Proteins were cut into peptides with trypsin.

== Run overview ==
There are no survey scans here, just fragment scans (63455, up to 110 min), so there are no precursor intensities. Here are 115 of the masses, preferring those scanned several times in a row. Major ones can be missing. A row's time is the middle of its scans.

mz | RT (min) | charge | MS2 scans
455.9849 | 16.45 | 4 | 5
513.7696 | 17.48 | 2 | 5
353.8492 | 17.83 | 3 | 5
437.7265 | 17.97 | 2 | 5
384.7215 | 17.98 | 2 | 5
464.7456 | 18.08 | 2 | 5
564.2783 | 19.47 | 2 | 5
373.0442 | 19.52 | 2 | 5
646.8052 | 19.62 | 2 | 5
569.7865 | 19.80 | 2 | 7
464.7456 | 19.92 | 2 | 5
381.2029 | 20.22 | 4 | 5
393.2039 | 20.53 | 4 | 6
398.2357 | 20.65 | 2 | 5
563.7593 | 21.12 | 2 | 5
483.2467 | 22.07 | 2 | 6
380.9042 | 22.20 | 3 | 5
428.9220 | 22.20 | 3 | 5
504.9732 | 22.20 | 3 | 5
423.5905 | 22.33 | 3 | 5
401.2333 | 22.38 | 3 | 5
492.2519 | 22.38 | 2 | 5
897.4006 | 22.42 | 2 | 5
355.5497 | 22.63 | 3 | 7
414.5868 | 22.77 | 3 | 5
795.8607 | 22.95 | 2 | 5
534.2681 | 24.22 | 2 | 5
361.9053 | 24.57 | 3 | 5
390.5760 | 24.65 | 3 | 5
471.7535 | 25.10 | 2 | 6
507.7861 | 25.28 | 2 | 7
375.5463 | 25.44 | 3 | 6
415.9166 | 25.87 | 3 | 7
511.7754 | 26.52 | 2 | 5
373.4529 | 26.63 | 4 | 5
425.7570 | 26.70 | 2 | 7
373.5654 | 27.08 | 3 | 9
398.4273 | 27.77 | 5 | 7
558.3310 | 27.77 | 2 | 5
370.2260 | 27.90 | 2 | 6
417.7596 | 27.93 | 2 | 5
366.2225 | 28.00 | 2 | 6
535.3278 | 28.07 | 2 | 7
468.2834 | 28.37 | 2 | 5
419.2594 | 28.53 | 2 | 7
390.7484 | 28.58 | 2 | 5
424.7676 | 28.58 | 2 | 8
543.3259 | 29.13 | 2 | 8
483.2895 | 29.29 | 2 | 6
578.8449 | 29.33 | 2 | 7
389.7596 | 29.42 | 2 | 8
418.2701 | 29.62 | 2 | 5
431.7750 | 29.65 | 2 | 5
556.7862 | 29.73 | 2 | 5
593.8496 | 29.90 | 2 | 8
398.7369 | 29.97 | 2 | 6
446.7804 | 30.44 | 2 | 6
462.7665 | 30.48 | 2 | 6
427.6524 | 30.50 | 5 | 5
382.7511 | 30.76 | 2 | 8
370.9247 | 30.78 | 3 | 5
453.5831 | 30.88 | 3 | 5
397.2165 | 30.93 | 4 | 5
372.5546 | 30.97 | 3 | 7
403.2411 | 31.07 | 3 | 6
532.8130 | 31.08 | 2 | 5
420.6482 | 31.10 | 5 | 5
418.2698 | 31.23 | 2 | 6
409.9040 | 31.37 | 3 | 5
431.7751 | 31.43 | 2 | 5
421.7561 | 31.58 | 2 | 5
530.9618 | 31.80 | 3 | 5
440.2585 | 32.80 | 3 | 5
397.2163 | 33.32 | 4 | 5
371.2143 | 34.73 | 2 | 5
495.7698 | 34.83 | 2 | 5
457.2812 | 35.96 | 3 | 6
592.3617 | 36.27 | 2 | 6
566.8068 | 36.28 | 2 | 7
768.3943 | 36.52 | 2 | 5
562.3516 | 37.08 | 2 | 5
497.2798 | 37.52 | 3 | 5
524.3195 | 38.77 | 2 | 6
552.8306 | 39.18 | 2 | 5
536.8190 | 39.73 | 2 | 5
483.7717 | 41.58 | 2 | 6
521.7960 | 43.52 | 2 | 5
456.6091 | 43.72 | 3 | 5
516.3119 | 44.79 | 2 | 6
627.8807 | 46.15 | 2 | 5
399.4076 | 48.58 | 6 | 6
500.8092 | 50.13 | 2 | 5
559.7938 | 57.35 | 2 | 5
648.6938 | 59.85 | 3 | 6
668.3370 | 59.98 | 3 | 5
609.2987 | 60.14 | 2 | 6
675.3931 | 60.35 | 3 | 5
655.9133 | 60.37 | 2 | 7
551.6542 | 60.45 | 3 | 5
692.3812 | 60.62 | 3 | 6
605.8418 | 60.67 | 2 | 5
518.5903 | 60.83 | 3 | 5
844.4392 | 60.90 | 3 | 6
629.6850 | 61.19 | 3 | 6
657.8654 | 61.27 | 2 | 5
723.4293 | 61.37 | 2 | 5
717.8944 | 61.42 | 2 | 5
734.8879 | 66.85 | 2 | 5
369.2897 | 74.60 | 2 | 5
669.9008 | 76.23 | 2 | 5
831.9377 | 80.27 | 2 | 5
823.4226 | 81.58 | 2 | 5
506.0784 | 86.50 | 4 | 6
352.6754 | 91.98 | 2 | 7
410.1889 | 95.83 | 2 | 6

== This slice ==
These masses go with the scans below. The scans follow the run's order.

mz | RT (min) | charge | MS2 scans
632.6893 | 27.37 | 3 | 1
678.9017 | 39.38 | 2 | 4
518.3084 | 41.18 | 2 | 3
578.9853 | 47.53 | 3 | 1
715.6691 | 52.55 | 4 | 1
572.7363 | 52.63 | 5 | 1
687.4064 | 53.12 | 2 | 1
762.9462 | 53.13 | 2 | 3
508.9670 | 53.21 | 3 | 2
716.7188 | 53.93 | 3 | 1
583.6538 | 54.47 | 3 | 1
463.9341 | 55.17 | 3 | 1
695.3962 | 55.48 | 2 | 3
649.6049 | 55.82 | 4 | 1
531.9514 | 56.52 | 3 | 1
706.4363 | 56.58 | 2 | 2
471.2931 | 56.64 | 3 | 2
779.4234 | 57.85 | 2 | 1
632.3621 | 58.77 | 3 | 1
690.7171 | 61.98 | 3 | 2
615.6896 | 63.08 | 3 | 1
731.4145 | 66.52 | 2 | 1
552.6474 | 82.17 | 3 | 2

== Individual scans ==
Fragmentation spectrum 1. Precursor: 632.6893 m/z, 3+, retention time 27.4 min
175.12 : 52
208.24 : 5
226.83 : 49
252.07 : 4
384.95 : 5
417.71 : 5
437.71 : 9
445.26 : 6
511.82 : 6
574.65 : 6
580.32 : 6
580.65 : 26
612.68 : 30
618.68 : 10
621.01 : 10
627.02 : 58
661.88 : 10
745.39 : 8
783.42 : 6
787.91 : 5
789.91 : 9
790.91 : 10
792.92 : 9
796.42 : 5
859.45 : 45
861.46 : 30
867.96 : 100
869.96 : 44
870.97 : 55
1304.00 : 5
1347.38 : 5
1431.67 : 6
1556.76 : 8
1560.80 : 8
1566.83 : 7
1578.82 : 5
What it could be: {"(tmtpro)-K(tmtpro)GVEGNEENRR": 0.98}
Assignments: 175.12 (y1+) | 437.71 (y7++) | 445.26 (y3+) | 511.82 (b4++) | 627.02 (precursor-NH3+++) | 661.88 (b7++) | 783.42 (b9++) | 861.46 (b10++)

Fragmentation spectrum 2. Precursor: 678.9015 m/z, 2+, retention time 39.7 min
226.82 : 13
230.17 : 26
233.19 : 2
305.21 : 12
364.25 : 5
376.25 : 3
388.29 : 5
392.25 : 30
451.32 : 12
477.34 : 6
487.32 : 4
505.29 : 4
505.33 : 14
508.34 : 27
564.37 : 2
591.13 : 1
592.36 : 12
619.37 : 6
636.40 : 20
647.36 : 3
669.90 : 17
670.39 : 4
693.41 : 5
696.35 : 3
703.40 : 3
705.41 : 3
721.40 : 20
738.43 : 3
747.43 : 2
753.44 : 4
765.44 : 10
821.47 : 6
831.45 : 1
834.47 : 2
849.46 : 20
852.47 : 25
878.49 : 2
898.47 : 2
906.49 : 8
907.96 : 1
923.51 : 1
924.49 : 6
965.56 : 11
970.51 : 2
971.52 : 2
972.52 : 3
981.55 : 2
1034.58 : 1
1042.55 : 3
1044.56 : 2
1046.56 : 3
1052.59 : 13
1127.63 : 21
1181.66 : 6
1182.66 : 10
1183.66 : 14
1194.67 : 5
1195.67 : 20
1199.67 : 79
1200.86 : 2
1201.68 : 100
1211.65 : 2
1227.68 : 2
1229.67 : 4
What it could be: {"(tmtpro)-SISEQGK(tmtpro)": 0.99}
Assignments: 305.21 (intact tag) | 364.25 (a1+) | 392.25 (b1+) | 451.32 (y1+) | 477.34 (a2+) | 487.32 (b2-H2O+) | 505.33 (b2+) | 508.34 (y2+) | 564.37 (a3+) | 592.36 (b3+) | 619.37 (y3-NH3+) | 636.40 (y3+) | 669.90 (precursor-H2O++) | 670.39 (precursor-NH3++) | 693.41 (a4+) | 703.40 (b4-H2O+) | 721.40 (b4+) | 747.43 (y4-H2O+) | 765.44 (y4+) | 821.47 (a5+) | 831.45 (b5-H2O+) | 834.47 (y5-H2O+) | 849.46 (b5+) | 852.47 (y5+) | 878.49 (a6+) | 906.49 (b6+) | 965.56 (y6+)

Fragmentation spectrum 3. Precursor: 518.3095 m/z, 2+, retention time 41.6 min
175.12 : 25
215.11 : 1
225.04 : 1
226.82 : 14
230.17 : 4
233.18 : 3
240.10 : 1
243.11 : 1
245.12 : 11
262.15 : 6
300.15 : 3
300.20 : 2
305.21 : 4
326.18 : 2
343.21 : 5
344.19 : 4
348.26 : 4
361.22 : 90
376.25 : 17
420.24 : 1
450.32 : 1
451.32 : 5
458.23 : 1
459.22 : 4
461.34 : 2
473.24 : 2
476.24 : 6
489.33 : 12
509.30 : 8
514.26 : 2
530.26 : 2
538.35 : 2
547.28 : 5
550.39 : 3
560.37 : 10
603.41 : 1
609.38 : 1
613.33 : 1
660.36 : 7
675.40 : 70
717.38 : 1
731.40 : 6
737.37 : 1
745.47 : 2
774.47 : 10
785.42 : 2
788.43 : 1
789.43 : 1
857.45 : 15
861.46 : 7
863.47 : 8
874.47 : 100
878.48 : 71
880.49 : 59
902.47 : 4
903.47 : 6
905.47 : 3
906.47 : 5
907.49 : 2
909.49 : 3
What it could be: {"(tmtpro)-ALADVSR": 0.50, "(tmtpro)-AIADVSR": 0.50}
Assignments for the leading candidate: 175.12 (y1+) | 245.12 (y2-NH3+) | 262.15 (y2+) | 300.15 (internal-LAD) | 305.21 (intact tag) | 343.21 (y3-H2O+) | 344.19 (y3-NH3+) | 348.26 (a1+) | 361.22 (y3+) | 376.25 (b1+) | 458.23 (y4-H2O+) | 459.22 (y4-NH3+) | 461.34 (a2+) | 476.24 (y4+) | 489.33 (b2+) | 509.30 (precursor-H2O++) | 530.26 (y5-NH3+) | 547.28 (y5+) | 560.37 (b3+) | 660.36 (y6+) | 675.40 (b4+) | 774.47 (b5+)

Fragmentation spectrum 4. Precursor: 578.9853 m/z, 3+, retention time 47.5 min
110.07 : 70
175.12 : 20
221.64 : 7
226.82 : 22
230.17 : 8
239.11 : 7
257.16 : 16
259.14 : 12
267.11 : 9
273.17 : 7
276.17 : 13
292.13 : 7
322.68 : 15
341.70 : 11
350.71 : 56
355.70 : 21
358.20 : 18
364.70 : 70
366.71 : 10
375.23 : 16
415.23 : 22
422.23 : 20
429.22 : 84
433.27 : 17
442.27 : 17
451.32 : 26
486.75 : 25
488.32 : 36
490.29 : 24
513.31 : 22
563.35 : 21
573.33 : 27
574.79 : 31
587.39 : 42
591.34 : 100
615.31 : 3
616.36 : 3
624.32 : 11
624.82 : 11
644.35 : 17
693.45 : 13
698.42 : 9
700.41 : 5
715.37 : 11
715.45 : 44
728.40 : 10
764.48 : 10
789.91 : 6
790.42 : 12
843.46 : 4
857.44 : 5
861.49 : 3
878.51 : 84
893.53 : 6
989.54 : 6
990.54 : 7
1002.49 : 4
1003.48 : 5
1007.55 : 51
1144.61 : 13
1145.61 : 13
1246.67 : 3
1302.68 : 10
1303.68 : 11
What it could be: {"(tmtpro)-QGTHEYQVLVTR": 0.99}
Assignments: 110.07 (immonium H) | 175.12 (y1+) | 239.11 (internal-TH) | 259.14 (y2-NH3+) | 267.11 (internal-HE) | 276.17 (y2+) | 292.13 (internal-YQ) | 355.70 (b4-H2O++) | 364.70 (b4++) | 375.23 (y3+) | 429.22 (b5++) | 433.27 (b1+) | 488.32 (y4+) | 490.29 (b2+) | 563.35 (a3+) | 573.33 (b3-H2O+) | 574.79 (b7++) | 587.39 (y5+) | 591.34 (b3+) | 615.31 (b8-H2O++) | 624.32 (b8++) | 624.82 (b8++ isotope) | 698.42 (y6-NH3+) | 700.41 (a4+) | 715.45 (y6+) | 728.40 (b4+) | 857.44 (b5+) | 861.49 (y7-NH3+) | 878.51 (y7+) | 989.54 (y8-H2O+) | 990.54 (y8-H2O+ isotope) | 1002.49 (b6-H2O+) | 1003.48 (b6-NH3+) | 1007.55 (y8+) | 1144.61 (y9+) | 1145.61 (y9+ isotope) | 1302.68 (y11+) | 1303.68 (y11+ isotope)

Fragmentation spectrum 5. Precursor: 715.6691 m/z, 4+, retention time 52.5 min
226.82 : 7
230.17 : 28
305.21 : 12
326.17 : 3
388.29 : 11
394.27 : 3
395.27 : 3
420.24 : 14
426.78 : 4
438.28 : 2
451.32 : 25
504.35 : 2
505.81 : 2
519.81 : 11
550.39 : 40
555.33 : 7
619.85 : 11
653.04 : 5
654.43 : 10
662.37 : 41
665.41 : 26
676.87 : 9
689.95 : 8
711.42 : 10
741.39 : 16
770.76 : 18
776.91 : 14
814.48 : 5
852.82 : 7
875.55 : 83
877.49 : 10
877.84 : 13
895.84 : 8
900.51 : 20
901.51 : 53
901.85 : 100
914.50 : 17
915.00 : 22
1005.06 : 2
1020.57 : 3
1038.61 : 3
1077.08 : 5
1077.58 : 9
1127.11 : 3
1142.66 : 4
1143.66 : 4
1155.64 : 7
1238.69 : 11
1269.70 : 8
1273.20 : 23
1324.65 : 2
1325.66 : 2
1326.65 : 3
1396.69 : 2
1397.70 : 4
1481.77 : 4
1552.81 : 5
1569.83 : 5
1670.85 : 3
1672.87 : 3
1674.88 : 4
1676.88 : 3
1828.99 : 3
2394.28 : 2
What it could be: {"(tmtpro)-DK(tmtpro)GEAENEAK(tmtpro)PIDVK(tmtpro)": 0.99}
Assignments: 305.21 (intact tag) | 326.17 (internal-PID) | 420.24 (b1+) | 426.78 (b2++) | 438.28 (y5++) | 451.32 (y1+) | 504.35 (internal-AK(tmtpro)) | 519.81 (b4++) | 550.39 (y2+) | 555.33 (b5++) | 619.85 (b6++) | 654.43 (y6++) | 662.37 (b10+++) | 665.41 (y3+) | 676.87 (b7++) | 689.95 (y7++) | 711.42 (precursor-NH3++++) | 741.39 (b8++) | 770.76 (b13+++) | 776.91 (b9++) | 875.55 (y5+) | 1038.61 (b4+) | 1155.64 (b13++) | 1238.69 (b6+) | 1481.77 (b8+) | 1552.81 (b9+)

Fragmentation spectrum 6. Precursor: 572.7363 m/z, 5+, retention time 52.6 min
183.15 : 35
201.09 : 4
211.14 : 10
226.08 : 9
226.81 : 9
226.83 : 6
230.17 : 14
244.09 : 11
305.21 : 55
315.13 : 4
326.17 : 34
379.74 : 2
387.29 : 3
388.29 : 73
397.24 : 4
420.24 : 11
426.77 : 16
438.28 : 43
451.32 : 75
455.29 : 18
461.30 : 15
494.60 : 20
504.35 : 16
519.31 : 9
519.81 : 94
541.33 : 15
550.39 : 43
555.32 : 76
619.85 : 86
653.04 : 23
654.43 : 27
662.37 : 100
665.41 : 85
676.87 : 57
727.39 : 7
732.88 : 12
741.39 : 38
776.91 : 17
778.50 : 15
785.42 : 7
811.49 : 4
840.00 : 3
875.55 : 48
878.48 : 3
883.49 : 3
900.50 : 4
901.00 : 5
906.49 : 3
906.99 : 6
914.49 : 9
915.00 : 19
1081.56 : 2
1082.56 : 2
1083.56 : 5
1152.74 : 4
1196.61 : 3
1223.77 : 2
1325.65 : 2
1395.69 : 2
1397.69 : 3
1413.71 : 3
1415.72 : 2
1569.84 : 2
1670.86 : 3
Same neutral mass as scan 5, at another charge and at about the same time. Recurring here: that scan's b9++, b10+++, y1+, y2+, y3+, y5+, y5++ and y6++.
What it could be: {"(tmtpro)-DK(tmtpro)GEAENEAK(tmtpro)PIDVK(tmtpro)": 0.99}
Assignments: 183.15 (internal-PI-CO) | 201.09 (internal-EA) | 211.14 (internal-PI) | 226.08 (internal-EN-H2O) | 244.09 (internal-EN) | 305.21 (intact tag) | 315.13 (internal-AEN) | 326.17 (internal-PID) | 420.24 (b1+) | 426.77 (b2++) | 438.28 (y5++) | 451.32 (y1+) | 455.29 (b3++) | 504.35 (internal-AK(tmtpro)) | 519.81 (b4++) | 541.33 (y9+++) | 550.39 (y2+) | 555.32 (b5++) | 619.85 (b6++) | 654.43 (y6++) | 662.37 (b10+++) | 665.41 (y3+) | 676.87 (b7++) | 732.88 (b8-NH3++) | 741.39 (b8++) | 776.91 (b9++) | 778.50 (y4+) | 811.49 (y9++) | 875.55 (y5+)

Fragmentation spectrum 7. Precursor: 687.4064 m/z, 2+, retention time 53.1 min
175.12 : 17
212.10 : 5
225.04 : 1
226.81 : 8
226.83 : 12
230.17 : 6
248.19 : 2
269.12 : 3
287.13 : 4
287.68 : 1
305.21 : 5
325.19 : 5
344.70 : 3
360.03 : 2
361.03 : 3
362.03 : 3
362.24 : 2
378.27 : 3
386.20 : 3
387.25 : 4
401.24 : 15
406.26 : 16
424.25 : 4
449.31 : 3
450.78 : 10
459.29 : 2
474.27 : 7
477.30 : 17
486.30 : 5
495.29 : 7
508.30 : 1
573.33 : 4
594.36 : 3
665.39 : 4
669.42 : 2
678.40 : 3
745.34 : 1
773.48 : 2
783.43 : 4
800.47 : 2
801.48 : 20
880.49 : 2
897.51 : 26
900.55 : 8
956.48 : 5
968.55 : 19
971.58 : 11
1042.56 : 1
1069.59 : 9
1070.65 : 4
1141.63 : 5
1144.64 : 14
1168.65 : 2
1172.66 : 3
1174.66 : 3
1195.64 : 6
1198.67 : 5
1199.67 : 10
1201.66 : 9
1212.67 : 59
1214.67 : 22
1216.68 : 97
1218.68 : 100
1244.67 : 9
What it could be: {"(tmtpro)-TAPNIVAVER": 0.99}
Assignments: 175.12 (y1+) | 287.13 (y2-NH3+) | 305.21 (intact tag) | 325.19 (internal-PNI) | 378.27 (a1+) | 386.20 (y3-NH3+) | 406.26 (b1+) | 424.25 (internal-PNIV) | 449.31 (a2+) | 459.29 (b2-H2O+) | 474.27 (y4+) | 477.30 (b2+) | 495.29 (internal-PNIVA) | 573.33 (y5+) | 594.36 (internal-PNIVAV) | 678.40 (precursor-H2O++) | 773.48 (a5+) | 783.43 (y7-NH3+) | 800.47 (y7+) | 801.48 (b5+) | 880.49 (y8-NH3+) | 897.51 (y8+) | 900.55 (b6+) | 968.55 (y9+) | 971.58 (b7+) | 1070.65 (b8+)

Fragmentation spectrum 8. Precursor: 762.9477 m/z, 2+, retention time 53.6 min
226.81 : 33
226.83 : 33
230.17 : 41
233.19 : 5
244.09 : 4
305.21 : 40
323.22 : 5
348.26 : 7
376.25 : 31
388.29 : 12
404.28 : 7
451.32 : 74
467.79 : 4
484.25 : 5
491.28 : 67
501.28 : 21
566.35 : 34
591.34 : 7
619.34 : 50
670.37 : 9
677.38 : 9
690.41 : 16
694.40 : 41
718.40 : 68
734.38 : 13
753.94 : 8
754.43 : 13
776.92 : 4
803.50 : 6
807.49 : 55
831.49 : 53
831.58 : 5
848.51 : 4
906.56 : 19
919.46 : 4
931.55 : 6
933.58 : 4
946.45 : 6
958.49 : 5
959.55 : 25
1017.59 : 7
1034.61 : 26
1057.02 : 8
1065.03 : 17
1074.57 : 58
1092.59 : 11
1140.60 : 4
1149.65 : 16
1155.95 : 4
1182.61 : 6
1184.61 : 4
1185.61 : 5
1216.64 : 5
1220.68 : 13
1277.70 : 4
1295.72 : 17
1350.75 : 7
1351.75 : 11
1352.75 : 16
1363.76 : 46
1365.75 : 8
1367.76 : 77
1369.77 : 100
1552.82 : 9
What it could be: {"(tmtpro)-ADQVLQDK(tmtpro)": 0.99}
Assignments: 244.09 (internal-DQ) | 305.21 (intact tag) | 348.26 (a1+) | 376.25 (b1+) | 451.32 (y1+) | 491.28 (b2+) | 566.35 (y2+) | 591.34 (a3+) | 619.34 (b3+) | 677.38 (y3-NH3+) | 690.41 (a4+) | 694.40 (y3+) | 718.40 (b4+) | 753.94 (precursor-H2O++) | 754.43 (precursor-NH3++) | 807.49 (y4+) | 831.49 (b5+) | 906.56 (y5+) | 931.55 (a6+) | 959.55 (b6+) | 1017.59 (y6-NH3+) | 1034.61 (y6+) | 1074.57 (b7+) | 1149.65 (y7+)

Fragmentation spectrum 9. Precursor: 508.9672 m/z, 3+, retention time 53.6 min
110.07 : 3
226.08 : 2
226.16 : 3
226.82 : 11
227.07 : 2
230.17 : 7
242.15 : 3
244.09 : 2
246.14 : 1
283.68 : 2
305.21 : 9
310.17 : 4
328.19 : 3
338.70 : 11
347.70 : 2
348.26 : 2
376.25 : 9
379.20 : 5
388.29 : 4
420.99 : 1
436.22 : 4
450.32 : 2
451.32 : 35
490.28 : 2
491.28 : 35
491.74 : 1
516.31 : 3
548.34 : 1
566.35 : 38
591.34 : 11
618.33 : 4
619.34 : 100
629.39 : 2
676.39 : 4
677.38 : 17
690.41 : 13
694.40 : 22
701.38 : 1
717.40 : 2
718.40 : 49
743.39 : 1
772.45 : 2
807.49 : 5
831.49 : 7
The same neutral mass as scan 8, in a different charge state and at about the same time. Shared peaks include scan 8's b2+, b3+, b4+, b5+, y1+, y2+, y3+ and y4+.
What it could be: {"(tmtpro)-ADQVLQDK(tmtpro)": 0.99}
Assignments: 226.16 (y1++) | 242.15 (internal-LQ) | 244.09 (internal-DQ) | 283.68 (y2++) | 305.21 (intact tag) | 338.70 (y3-H2O++) | 347.70 (y3++) | 348.26 (a1+) | 376.25 (b1+) | 451.32 (y1+) | 491.28 (b2+) | 548.34 (y2-H2O+) | 566.35 (y2+) | 591.34 (a3+) | 619.34 (b3+) | 676.39 (y3-H2O+) | 677.38 (y3-NH3+) | 690.41 (a4+) | 694.40 (y3+) | 701.38 (b4-NH3+) | 718.40 (b4+) | 807.49 (y4+) | 831.49 (b5+)

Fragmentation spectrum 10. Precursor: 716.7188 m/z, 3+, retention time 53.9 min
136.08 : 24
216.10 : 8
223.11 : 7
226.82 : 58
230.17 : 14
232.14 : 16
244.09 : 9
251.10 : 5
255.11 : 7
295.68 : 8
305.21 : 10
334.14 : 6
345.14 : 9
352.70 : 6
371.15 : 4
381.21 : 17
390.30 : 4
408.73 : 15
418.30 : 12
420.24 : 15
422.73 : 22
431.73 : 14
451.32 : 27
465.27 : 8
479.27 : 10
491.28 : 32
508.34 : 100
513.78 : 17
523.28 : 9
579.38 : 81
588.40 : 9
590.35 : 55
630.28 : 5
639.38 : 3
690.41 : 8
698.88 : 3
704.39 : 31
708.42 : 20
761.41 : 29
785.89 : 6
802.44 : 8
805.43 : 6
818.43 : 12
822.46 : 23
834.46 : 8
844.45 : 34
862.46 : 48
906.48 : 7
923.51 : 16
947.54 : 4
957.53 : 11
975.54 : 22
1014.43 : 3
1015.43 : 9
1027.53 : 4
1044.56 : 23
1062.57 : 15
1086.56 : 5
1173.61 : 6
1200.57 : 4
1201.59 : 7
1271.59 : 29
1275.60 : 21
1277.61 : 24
What it could be: {"(tmtpro)-DAVNGTISYTNEAGK(tmtpro)": 0.99}
Assignments: 136.08 (immonium Y) | 216.10 (internal-TN) | 223.11 (internal-SY-CO) | 244.09 (internal-NE) | 251.10 (internal-SY) | 305.21 (intact tag) | 345.14 (internal-TNE) | 420.24 (b1+) | 451.32 (y1+) | 491.28 (b2+) | 508.34 (y2+) | 579.38 (y3+) | 590.35 (b3+) | 690.41 (y4-H2O+) | 704.39 (b4+) | 708.42 (y4+) | 761.41 (b5+) | 805.43 (y5-NH3+) | 822.46 (y5+) | 834.46 (a6+) | 844.45 (b6-H2O+) | 862.46 (b6+) | 906.48 (y6-NH3+) | 923.51 (y6+) | 947.54 (a7+) | 957.53 (b7-H2O+) | 975.54 (b7+) | 1044.56 (b8-H2O+) | 1062.57 (b8+) | 1086.56 (y7+) | 1173.61 (y8+)

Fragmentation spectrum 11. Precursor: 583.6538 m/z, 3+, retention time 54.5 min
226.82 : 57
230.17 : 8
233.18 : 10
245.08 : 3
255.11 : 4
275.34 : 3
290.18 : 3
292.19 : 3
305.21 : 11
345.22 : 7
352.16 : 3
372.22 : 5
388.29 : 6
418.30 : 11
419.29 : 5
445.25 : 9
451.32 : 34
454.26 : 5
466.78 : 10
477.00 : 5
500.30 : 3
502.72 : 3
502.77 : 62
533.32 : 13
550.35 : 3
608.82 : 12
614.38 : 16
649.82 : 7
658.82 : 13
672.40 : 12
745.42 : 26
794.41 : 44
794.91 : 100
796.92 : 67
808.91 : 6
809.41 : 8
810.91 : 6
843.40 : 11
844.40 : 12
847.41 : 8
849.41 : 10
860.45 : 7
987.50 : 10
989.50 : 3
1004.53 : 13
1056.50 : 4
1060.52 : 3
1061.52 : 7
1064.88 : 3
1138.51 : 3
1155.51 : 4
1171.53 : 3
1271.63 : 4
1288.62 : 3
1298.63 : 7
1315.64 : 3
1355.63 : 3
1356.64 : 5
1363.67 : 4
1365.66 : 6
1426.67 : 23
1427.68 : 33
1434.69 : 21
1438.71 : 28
What it could be: {"(tmtpro)-LDRAEDMYK(tmtpro)": 0.99}
Assignments: 305.21 (intact tag) | 345.22 (b3++) | 372.22 (b4-NH3++) | 418.30 (b1+) | 445.25 (b5++) | 451.32 (y1+) | 502.77 (b6++) | 533.32 (b2+) | 608.82 (y7++) | 614.38 (y2+) | 649.82 (b8++) | 672.40 (b3-NH3+) | 745.42 (y3+) | 860.45 (y4+) | 987.50 (b6-NH3+) | 989.50 (y5+) | 1004.53 (b6+) | 1060.52 (y6+) | 1298.63 (b8+)

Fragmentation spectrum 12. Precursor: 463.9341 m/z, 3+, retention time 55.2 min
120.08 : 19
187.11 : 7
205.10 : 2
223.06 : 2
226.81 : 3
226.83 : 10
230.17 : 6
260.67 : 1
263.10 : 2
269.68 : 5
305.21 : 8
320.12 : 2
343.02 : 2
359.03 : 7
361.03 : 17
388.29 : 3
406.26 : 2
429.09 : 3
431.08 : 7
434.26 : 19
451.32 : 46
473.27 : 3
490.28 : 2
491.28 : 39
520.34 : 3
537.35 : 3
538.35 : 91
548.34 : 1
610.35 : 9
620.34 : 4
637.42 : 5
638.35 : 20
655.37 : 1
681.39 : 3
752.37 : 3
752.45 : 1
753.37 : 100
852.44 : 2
What it could be: {"(tmtpro)-EGFDVSK(tmtpro)": 0.99}
Assignments: 120.08 (immonium F) | 187.11 (internal-VS) | 205.10 (internal-GF) | 260.67 (y2-H2O++) | 263.10 (internal-FD) | 269.68 (y2++) | 305.21 (intact tag) | 320.12 (internal-GFD) | 406.26 (a1+) | 434.26 (b1+) | 451.32 (y1+) | 473.27 (b2-H2O+) | 491.28 (b2+) | 520.34 (y2-H2O+) | 538.35 (y2+) | 610.35 (a3+) | 620.34 (b3-H2O+) | 637.42 (y3+) | 638.35 (b3+) | 752.45 (y4+) | 753.37 (b4+) | 852.44 (b5+)

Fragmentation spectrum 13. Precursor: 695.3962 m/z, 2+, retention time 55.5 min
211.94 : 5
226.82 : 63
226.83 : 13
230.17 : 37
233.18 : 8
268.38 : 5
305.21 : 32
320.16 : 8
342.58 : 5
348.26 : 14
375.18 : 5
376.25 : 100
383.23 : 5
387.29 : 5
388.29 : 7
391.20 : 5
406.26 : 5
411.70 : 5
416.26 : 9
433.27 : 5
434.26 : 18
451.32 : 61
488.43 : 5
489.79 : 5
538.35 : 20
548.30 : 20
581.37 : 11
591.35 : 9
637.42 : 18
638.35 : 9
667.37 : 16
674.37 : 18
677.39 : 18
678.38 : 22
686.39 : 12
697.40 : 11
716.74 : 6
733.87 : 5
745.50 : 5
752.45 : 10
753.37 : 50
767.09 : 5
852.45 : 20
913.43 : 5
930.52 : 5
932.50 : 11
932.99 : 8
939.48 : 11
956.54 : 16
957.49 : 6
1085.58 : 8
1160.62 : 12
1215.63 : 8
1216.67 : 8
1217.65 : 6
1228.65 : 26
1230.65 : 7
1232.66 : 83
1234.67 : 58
Same neutral mass as scan 12, in a different charge state and at about the same time. Shared peaks include that scan's b1+, b3+, b4+, b5+, y1+, y2+, y3+ and y4+.
What it could be: {"(tmtpro)-EGFDVSK(tmtpro)": 0.98}
Assignments: 305.21 (intact tag) | 406.26 (a1+) | 434.26 (b1+) | 451.32 (y1+) | 538.35 (y2+) | 637.42 (y3+) | 638.35 (b3+) | 686.39 (precursor-H2O++) | 752.45 (y4+) | 753.37 (b4+) | 852.45 (b5+) | 939.48 (b6+) | 956.54 (y6+)

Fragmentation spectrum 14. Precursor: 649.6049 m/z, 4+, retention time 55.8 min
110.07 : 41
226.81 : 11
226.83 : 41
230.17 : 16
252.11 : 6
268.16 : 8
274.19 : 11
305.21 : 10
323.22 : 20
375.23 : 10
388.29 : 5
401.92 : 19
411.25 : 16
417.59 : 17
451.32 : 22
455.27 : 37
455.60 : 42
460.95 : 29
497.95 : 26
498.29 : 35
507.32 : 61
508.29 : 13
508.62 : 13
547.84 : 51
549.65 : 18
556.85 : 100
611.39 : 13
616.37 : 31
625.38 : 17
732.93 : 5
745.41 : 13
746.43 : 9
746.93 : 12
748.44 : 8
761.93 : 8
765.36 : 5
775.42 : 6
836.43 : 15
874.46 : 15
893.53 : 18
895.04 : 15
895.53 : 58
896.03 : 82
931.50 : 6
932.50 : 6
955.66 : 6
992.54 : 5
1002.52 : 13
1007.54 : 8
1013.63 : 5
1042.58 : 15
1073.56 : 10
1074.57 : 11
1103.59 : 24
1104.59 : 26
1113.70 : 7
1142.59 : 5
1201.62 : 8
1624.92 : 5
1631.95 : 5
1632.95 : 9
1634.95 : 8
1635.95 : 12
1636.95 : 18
What it could be: {"(tmtpro)-LEK(tmtpro)DHYQAQEQLESLR": 0.95}
Assignments: 110.07 (immonium H) | 305.21 (intact tag) | 375.23 (y3+) | 411.25 (b5+++) | 508.29 (b7+++) | 508.62 (b7+++ isotope) | 547.84 (b4++) | 616.37 (b5++) | 745.41 (y6+) | 761.93 (b7++) | 874.46 (y7+) | 1002.52 (y8+) | 1073.56 (y9+) | 1201.62 (y10+)

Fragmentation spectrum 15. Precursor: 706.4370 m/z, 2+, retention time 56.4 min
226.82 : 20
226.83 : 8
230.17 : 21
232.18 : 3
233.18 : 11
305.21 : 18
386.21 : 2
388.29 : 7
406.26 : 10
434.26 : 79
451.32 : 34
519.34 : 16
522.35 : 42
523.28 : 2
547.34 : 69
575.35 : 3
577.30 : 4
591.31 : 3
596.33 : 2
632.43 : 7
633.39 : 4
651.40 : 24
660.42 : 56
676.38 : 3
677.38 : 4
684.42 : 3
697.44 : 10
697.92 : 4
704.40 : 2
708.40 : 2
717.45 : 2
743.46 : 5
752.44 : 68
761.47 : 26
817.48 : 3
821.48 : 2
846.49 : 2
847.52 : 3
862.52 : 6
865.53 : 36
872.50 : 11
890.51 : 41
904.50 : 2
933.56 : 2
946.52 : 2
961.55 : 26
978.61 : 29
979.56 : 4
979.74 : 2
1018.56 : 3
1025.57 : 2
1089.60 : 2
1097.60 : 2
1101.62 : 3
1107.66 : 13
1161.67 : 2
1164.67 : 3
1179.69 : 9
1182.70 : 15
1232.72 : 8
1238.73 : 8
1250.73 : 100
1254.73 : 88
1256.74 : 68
What it could be: {"(tmtpro)-EIITEAK(tmtpro)": 0.99}
Assignments: 305.21 (intact tag) | 406.26 (a1+) | 434.26 (b1+) | 451.32 (y1+) | 519.34 (a2+) | 522.35 (y2+) | 547.34 (b2+) | 632.43 (a3+) | 633.39 (y3-H2O+) | 651.40 (y3+) | 660.42 (b3+) | 697.44 (precursor-H2O++) | 697.92 (precursor-NH3++) | 743.46 (b4-H2O+) | 752.44 (y4+) | 761.47 (b4+) | 847.52 (y5-H2O+) | 862.52 (a5+) | 865.53 (y5+) | 872.50 (b5-H2O+) | 890.51 (b5+) | 933.56 (a6+) | 961.55 (b6+) | 978.61 (y6+)

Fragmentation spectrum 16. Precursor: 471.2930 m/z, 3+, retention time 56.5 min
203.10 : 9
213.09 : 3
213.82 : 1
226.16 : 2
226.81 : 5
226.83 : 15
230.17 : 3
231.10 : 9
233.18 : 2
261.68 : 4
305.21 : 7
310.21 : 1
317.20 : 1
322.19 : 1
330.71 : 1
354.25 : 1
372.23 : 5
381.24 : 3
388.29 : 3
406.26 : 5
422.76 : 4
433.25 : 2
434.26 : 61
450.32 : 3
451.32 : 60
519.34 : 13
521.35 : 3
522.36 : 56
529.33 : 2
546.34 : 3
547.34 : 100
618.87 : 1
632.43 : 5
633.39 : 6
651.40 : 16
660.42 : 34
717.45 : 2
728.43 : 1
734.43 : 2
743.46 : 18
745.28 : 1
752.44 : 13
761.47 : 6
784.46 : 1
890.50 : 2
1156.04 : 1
Same neutral mass as scan 15, in a different charge state and at about the same time. Recurring here: that scan's b2+, b3+, b4+, b5+, y1+, y2+, y3+ and y4+.
What it could be: {"(tmtpro)-EIITEAK(tmtpro)": 0.99}
Assignments: 203.10 (internal-TE-CO) | 213.09 (internal-TE-H2O) | 226.16 (y1++) | 231.10 (internal-TE) | 261.68 (y2++) | 305.21 (intact tag) | 317.20 (y3-H2O++) | 406.26 (a1+) | 434.26 (b1+) | 451.32 (y1+) | 519.34 (a2+) | 522.36 (y2+) | 529.33 (b2-H2O+) | 547.34 (b2+) | 632.43 (a3+) | 633.39 (y3-H2O+) | 651.40 (y3+) | 660.42 (b3+) | 734.43 (y4-H2O+) | 743.46 (b4-H2O+) | 752.44 (y4+) | 761.47 (b4+) | 890.50 (b5+)

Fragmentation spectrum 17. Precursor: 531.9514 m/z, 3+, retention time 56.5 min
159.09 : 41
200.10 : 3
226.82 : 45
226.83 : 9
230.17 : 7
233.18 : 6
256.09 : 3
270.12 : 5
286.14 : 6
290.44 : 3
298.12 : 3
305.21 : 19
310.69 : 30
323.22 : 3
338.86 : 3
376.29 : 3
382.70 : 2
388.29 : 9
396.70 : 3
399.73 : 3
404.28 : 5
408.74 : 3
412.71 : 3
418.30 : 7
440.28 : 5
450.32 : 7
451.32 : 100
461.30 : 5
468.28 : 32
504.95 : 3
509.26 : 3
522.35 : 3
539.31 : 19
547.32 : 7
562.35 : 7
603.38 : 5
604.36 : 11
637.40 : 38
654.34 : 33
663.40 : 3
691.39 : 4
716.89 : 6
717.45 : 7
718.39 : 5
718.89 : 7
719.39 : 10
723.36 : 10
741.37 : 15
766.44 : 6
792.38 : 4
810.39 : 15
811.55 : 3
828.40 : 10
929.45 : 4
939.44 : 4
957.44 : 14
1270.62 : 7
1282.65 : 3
What it could be: {"(tmtpro)-YADSSEWK(tmtpro)": 0.99}
Assignments: 159.09 (immonium W) | 305.21 (intact tag) | 310.69 (y2-NH3++) | 440.28 (a1+) | 451.32 (y1+) | 468.28 (b1+) | 539.31 (b2+) | 637.40 (y2+) | 654.34 (b3+) | 723.36 (b4-H2O+) | 741.37 (b4+) | 766.44 (y3+) | 810.39 (b5-H2O+) | 828.40 (b5+) | 929.45 (a6+) | 939.44 (b6-H2O+) | 957.44 (b6+)

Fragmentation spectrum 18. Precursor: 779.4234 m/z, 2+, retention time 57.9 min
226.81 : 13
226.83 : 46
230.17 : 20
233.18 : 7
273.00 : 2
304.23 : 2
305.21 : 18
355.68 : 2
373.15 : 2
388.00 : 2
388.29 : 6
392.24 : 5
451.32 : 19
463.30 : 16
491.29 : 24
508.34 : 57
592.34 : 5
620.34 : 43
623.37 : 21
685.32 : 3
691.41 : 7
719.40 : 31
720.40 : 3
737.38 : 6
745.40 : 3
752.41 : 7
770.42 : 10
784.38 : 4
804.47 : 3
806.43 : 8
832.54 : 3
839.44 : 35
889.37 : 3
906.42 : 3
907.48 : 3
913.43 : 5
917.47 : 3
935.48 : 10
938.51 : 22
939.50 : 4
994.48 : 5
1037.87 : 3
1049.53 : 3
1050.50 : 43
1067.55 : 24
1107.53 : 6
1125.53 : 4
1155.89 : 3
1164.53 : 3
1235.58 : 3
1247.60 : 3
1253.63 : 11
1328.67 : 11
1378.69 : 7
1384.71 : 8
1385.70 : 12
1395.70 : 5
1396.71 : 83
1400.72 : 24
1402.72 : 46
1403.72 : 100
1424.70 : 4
What it could be: {"(tmtpro)-WEVSEDGK(tmtpro)": 0.99}
Assignments: 305.21 (intact tag) | 451.32 (y1+) | 463.30 (a1+) | 491.29 (b1+) | 508.34 (y2+) | 592.34 (a2+) | 620.34 (b2+) | 623.37 (y3+) | 691.41 (a3+) | 719.40 (b3+) | 752.41 (y4+) | 770.42 (precursor-H2O++) | 806.43 (b4+) | 839.44 (y5+) | 917.47 (b5-H2O+) | 935.48 (b5+) | 938.51 (y6+) | 1050.50 (b6+) | 1067.55 (y7+) | 1107.53 (b7+)

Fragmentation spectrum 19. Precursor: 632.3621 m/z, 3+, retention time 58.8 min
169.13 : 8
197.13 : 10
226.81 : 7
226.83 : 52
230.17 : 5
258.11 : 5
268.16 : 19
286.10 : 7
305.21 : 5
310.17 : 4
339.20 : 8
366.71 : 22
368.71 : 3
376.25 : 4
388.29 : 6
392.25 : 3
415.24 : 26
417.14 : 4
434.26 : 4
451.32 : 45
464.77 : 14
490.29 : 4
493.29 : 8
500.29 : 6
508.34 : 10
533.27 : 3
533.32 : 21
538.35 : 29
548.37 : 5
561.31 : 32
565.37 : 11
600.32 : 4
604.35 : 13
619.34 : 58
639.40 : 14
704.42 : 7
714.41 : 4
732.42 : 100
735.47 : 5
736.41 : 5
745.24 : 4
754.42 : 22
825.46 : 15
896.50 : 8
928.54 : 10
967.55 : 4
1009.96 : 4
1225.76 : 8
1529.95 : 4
What it could be: {"(tmtpro)-ANQ(deam)LPVAAADTSK(tmtpro)": 0.95}
Assignments: 169.13 (internal-PV-CO) | 197.13 (internal-PV) | 258.11 (internal-AAD) | 268.16 (internal-PVA) | 305.21 (intact tag) | 339.20 (internal-PVAA) | 368.71 (y4-H2O++) | 376.25 (b1+) | 451.32 (y1+) | 490.29 (b2+) | 538.35 (y2+) | 619.34 (b3+) | 639.40 (y3+) | 704.42 (a4+) | 714.41 (b4-H2O+) | 732.42 (b4+) | 736.41 (y4-H2O+) | 754.42 (y4+) | 825.46 (y5+) | 896.50 (y6+) | 928.54 (b6+)

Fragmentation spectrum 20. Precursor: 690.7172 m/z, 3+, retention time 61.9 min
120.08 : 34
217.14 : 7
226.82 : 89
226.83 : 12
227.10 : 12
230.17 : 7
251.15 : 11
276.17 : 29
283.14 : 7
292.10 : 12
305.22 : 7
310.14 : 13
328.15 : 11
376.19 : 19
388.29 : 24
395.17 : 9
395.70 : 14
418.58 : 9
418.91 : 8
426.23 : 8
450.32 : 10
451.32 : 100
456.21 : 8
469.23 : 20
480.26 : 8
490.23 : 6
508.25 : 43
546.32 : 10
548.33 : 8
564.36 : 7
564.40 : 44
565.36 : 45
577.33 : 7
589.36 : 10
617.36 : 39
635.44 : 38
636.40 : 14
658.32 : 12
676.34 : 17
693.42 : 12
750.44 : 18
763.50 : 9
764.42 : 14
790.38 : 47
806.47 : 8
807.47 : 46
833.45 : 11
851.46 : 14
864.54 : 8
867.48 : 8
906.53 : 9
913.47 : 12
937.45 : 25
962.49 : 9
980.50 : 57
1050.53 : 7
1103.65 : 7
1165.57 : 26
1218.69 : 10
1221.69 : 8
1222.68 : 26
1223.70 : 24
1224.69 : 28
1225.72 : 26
What it could be: {"(tmtpro)-GPSAFSEPETQAIK(tmtpro)": 0.99}
Assignments: 120.08 (immonium F) | 305.22 (intact tag) | 310.14 (internal-PET-H2O) | 328.15 (internal-PET) | 451.32 (y1+) | 456.21 (internal-PETQ) | 490.23 (internal-PSAFS) | 546.32 (b3+) | 564.40 (y2+) | 589.36 (a4+) | 617.36 (b4+) | 635.44 (y3+) | 763.50 (y4+) | 764.42 (b5+) | 833.45 (b6-H2O+) | 851.46 (b6+) | 864.54 (y5+) | 962.49 (b7-H2O+) | 980.50 (b7+)

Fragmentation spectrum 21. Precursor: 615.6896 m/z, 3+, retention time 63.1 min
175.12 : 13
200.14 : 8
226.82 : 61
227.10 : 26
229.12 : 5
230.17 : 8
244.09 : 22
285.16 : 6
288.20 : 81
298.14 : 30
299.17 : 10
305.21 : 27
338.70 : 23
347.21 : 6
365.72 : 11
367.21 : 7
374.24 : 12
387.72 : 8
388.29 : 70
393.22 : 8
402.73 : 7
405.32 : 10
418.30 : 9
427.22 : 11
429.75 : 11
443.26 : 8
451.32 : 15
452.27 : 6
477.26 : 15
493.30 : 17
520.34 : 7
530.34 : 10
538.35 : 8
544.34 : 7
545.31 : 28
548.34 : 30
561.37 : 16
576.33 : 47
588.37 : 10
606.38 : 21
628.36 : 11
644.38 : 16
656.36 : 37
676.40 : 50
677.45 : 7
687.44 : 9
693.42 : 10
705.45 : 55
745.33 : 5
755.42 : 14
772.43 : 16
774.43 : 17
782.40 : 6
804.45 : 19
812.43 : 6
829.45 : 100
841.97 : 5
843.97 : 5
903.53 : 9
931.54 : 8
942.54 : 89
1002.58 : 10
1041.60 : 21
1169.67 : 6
What it could be: {"GADK(tmtpro)QVIGQVAADLR": 0.99}
Assignments: 175.12 (y1+) | 229.12 (internal-DL) | 244.09 (b3+) | 285.16 (internal-GQV) | 288.20 (y2+) | 299.17 (internal-IGQ) | 305.21 (intact tag) | 338.70 (b4++) | 402.73 (b5++) | 443.26 (b6-H2O++) | 452.27 (b6++) | 520.34 (internal-DK(tmtpro)-CO) | 545.31 (y5+) | 548.34 (internal-DK(tmtpro)) | 561.37 (internal-K(tmtpro)Q) | 576.33 (y11-H2O++) | 644.38 (y6+) | 676.40 (b4+) | 772.43 (y7+) | 804.45 (b5+) | 812.43 (y8-NH3+) | 829.45 (y8+) | 903.53 (b6+) | 942.54 (y9+) | 1041.60 (y10+) | 1169.67 (y11+)

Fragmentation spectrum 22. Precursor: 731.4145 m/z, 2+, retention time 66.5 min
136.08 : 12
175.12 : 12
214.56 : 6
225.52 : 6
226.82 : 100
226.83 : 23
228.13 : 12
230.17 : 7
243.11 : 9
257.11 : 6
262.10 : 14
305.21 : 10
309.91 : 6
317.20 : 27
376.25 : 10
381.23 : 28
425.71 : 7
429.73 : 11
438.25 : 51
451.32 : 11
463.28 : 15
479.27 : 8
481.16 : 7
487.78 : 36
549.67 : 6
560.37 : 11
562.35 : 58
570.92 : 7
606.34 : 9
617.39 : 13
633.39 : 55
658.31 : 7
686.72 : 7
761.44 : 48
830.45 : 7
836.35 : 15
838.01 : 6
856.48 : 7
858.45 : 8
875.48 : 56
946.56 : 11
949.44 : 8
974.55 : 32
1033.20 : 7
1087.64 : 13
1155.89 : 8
What it could be: {"(tmtpro)-ASVAQNVILNE": 0.99}
Assignments: 262.10 (y2+) | 305.21 (intact tag) | 376.25 (b1+) | 463.28 (b2+) | 562.35 (b3+) | 633.39 (b4+) | 761.44 (b5+) | 858.45 (b6-NH3+) | 875.48 (b6+) | 946.56 (a7+) | 974.55 (b7+) | 1087.64 (b8+)

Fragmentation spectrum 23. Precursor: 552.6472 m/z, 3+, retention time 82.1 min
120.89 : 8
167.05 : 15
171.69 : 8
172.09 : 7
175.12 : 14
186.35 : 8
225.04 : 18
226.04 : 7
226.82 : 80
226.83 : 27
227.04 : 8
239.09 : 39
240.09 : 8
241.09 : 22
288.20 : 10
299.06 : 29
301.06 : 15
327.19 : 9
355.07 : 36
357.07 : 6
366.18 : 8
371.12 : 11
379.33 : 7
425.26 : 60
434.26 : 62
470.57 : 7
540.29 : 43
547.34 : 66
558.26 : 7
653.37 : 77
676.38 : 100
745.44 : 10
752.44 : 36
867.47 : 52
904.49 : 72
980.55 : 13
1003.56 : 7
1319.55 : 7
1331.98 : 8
What it could be: {"(tmtpro)-EIELDVLDHLR": 0.99}
Assignments: 175.12 (y1+) | 288.20 (y2+) | 327.19 (y5++) | 366.18 (internal-LDH) | 425.26 (y3+) | 434.26 (b1+) | 540.29 (y4+) | 547.34 (b2+) | 653.37 (y5+) | 676.38 (b3+) | 752.44 (y6+) | 867.47 (y7+) | 904.49 (b5+) | 980.55 (y8+) | 1003.56 (b6+)

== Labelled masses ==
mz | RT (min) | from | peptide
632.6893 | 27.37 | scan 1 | (tmtpro)-K(tmtpro)GVEGNEENRR
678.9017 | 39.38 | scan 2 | (tmtpro)-SISEQGK(tmtpro)
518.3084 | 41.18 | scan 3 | (tmtpro)-ALADVSR (I or L uncertain)
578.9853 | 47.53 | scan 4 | (tmtpro)-QGTHEYQVLVTR
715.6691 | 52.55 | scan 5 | (tmtpro)-DK(tmtpro)GEAENEAK(tmtpro)PIDVK(tmtpro)
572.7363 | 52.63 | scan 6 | (tmtpro)-DK(tmtpro)GEAENEAK(tmtpro)PIDVK(tmtpro)
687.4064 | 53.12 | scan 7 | (tmtpro)-TAPNIVAVER
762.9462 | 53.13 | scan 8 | (tmtpro)-ADQVLQDK(tmtpro)
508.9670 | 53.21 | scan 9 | (tmtpro)-ADQVLQDK(tmtpro)
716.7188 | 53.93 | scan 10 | (tmtpro)-DAVNGTISYTNEAGK(tmtpro)
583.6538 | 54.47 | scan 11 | (tmtpro)-LDRAEDMYK(tmtpro)
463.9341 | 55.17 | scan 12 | (tmtpro)-EGFDVSK(tmtpro)
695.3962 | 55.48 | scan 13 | (tmtpro)-EGFDVSK(tmtpro)
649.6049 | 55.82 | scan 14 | (tmtpro)-LEK(tmtpro)DHYQAQEQLESLR
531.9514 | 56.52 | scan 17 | (tmtpro)-YADSSEWK(tmtpro)
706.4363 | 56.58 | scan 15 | (tmtpro)-EIITEAK(tmtpro)
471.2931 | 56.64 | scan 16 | (tmtpro)-EIITEAK(tmtpro)
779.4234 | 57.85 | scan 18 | (tmtpro)-WEVSEDGK(tmtpro)
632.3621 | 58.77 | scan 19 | (tmtpro)-ANQ(deam)LPVAAADTSK(tmtpro)
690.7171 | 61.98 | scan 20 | (tmtpro)-GPSAFSEPETQAIK(tmtpro)
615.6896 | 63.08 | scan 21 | GADK(tmtpro)QVIGQVAADLR
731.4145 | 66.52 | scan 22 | (tmtpro)-ASVAQNVILNE
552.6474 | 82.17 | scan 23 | (tmtpro)-EIELDVLDHLR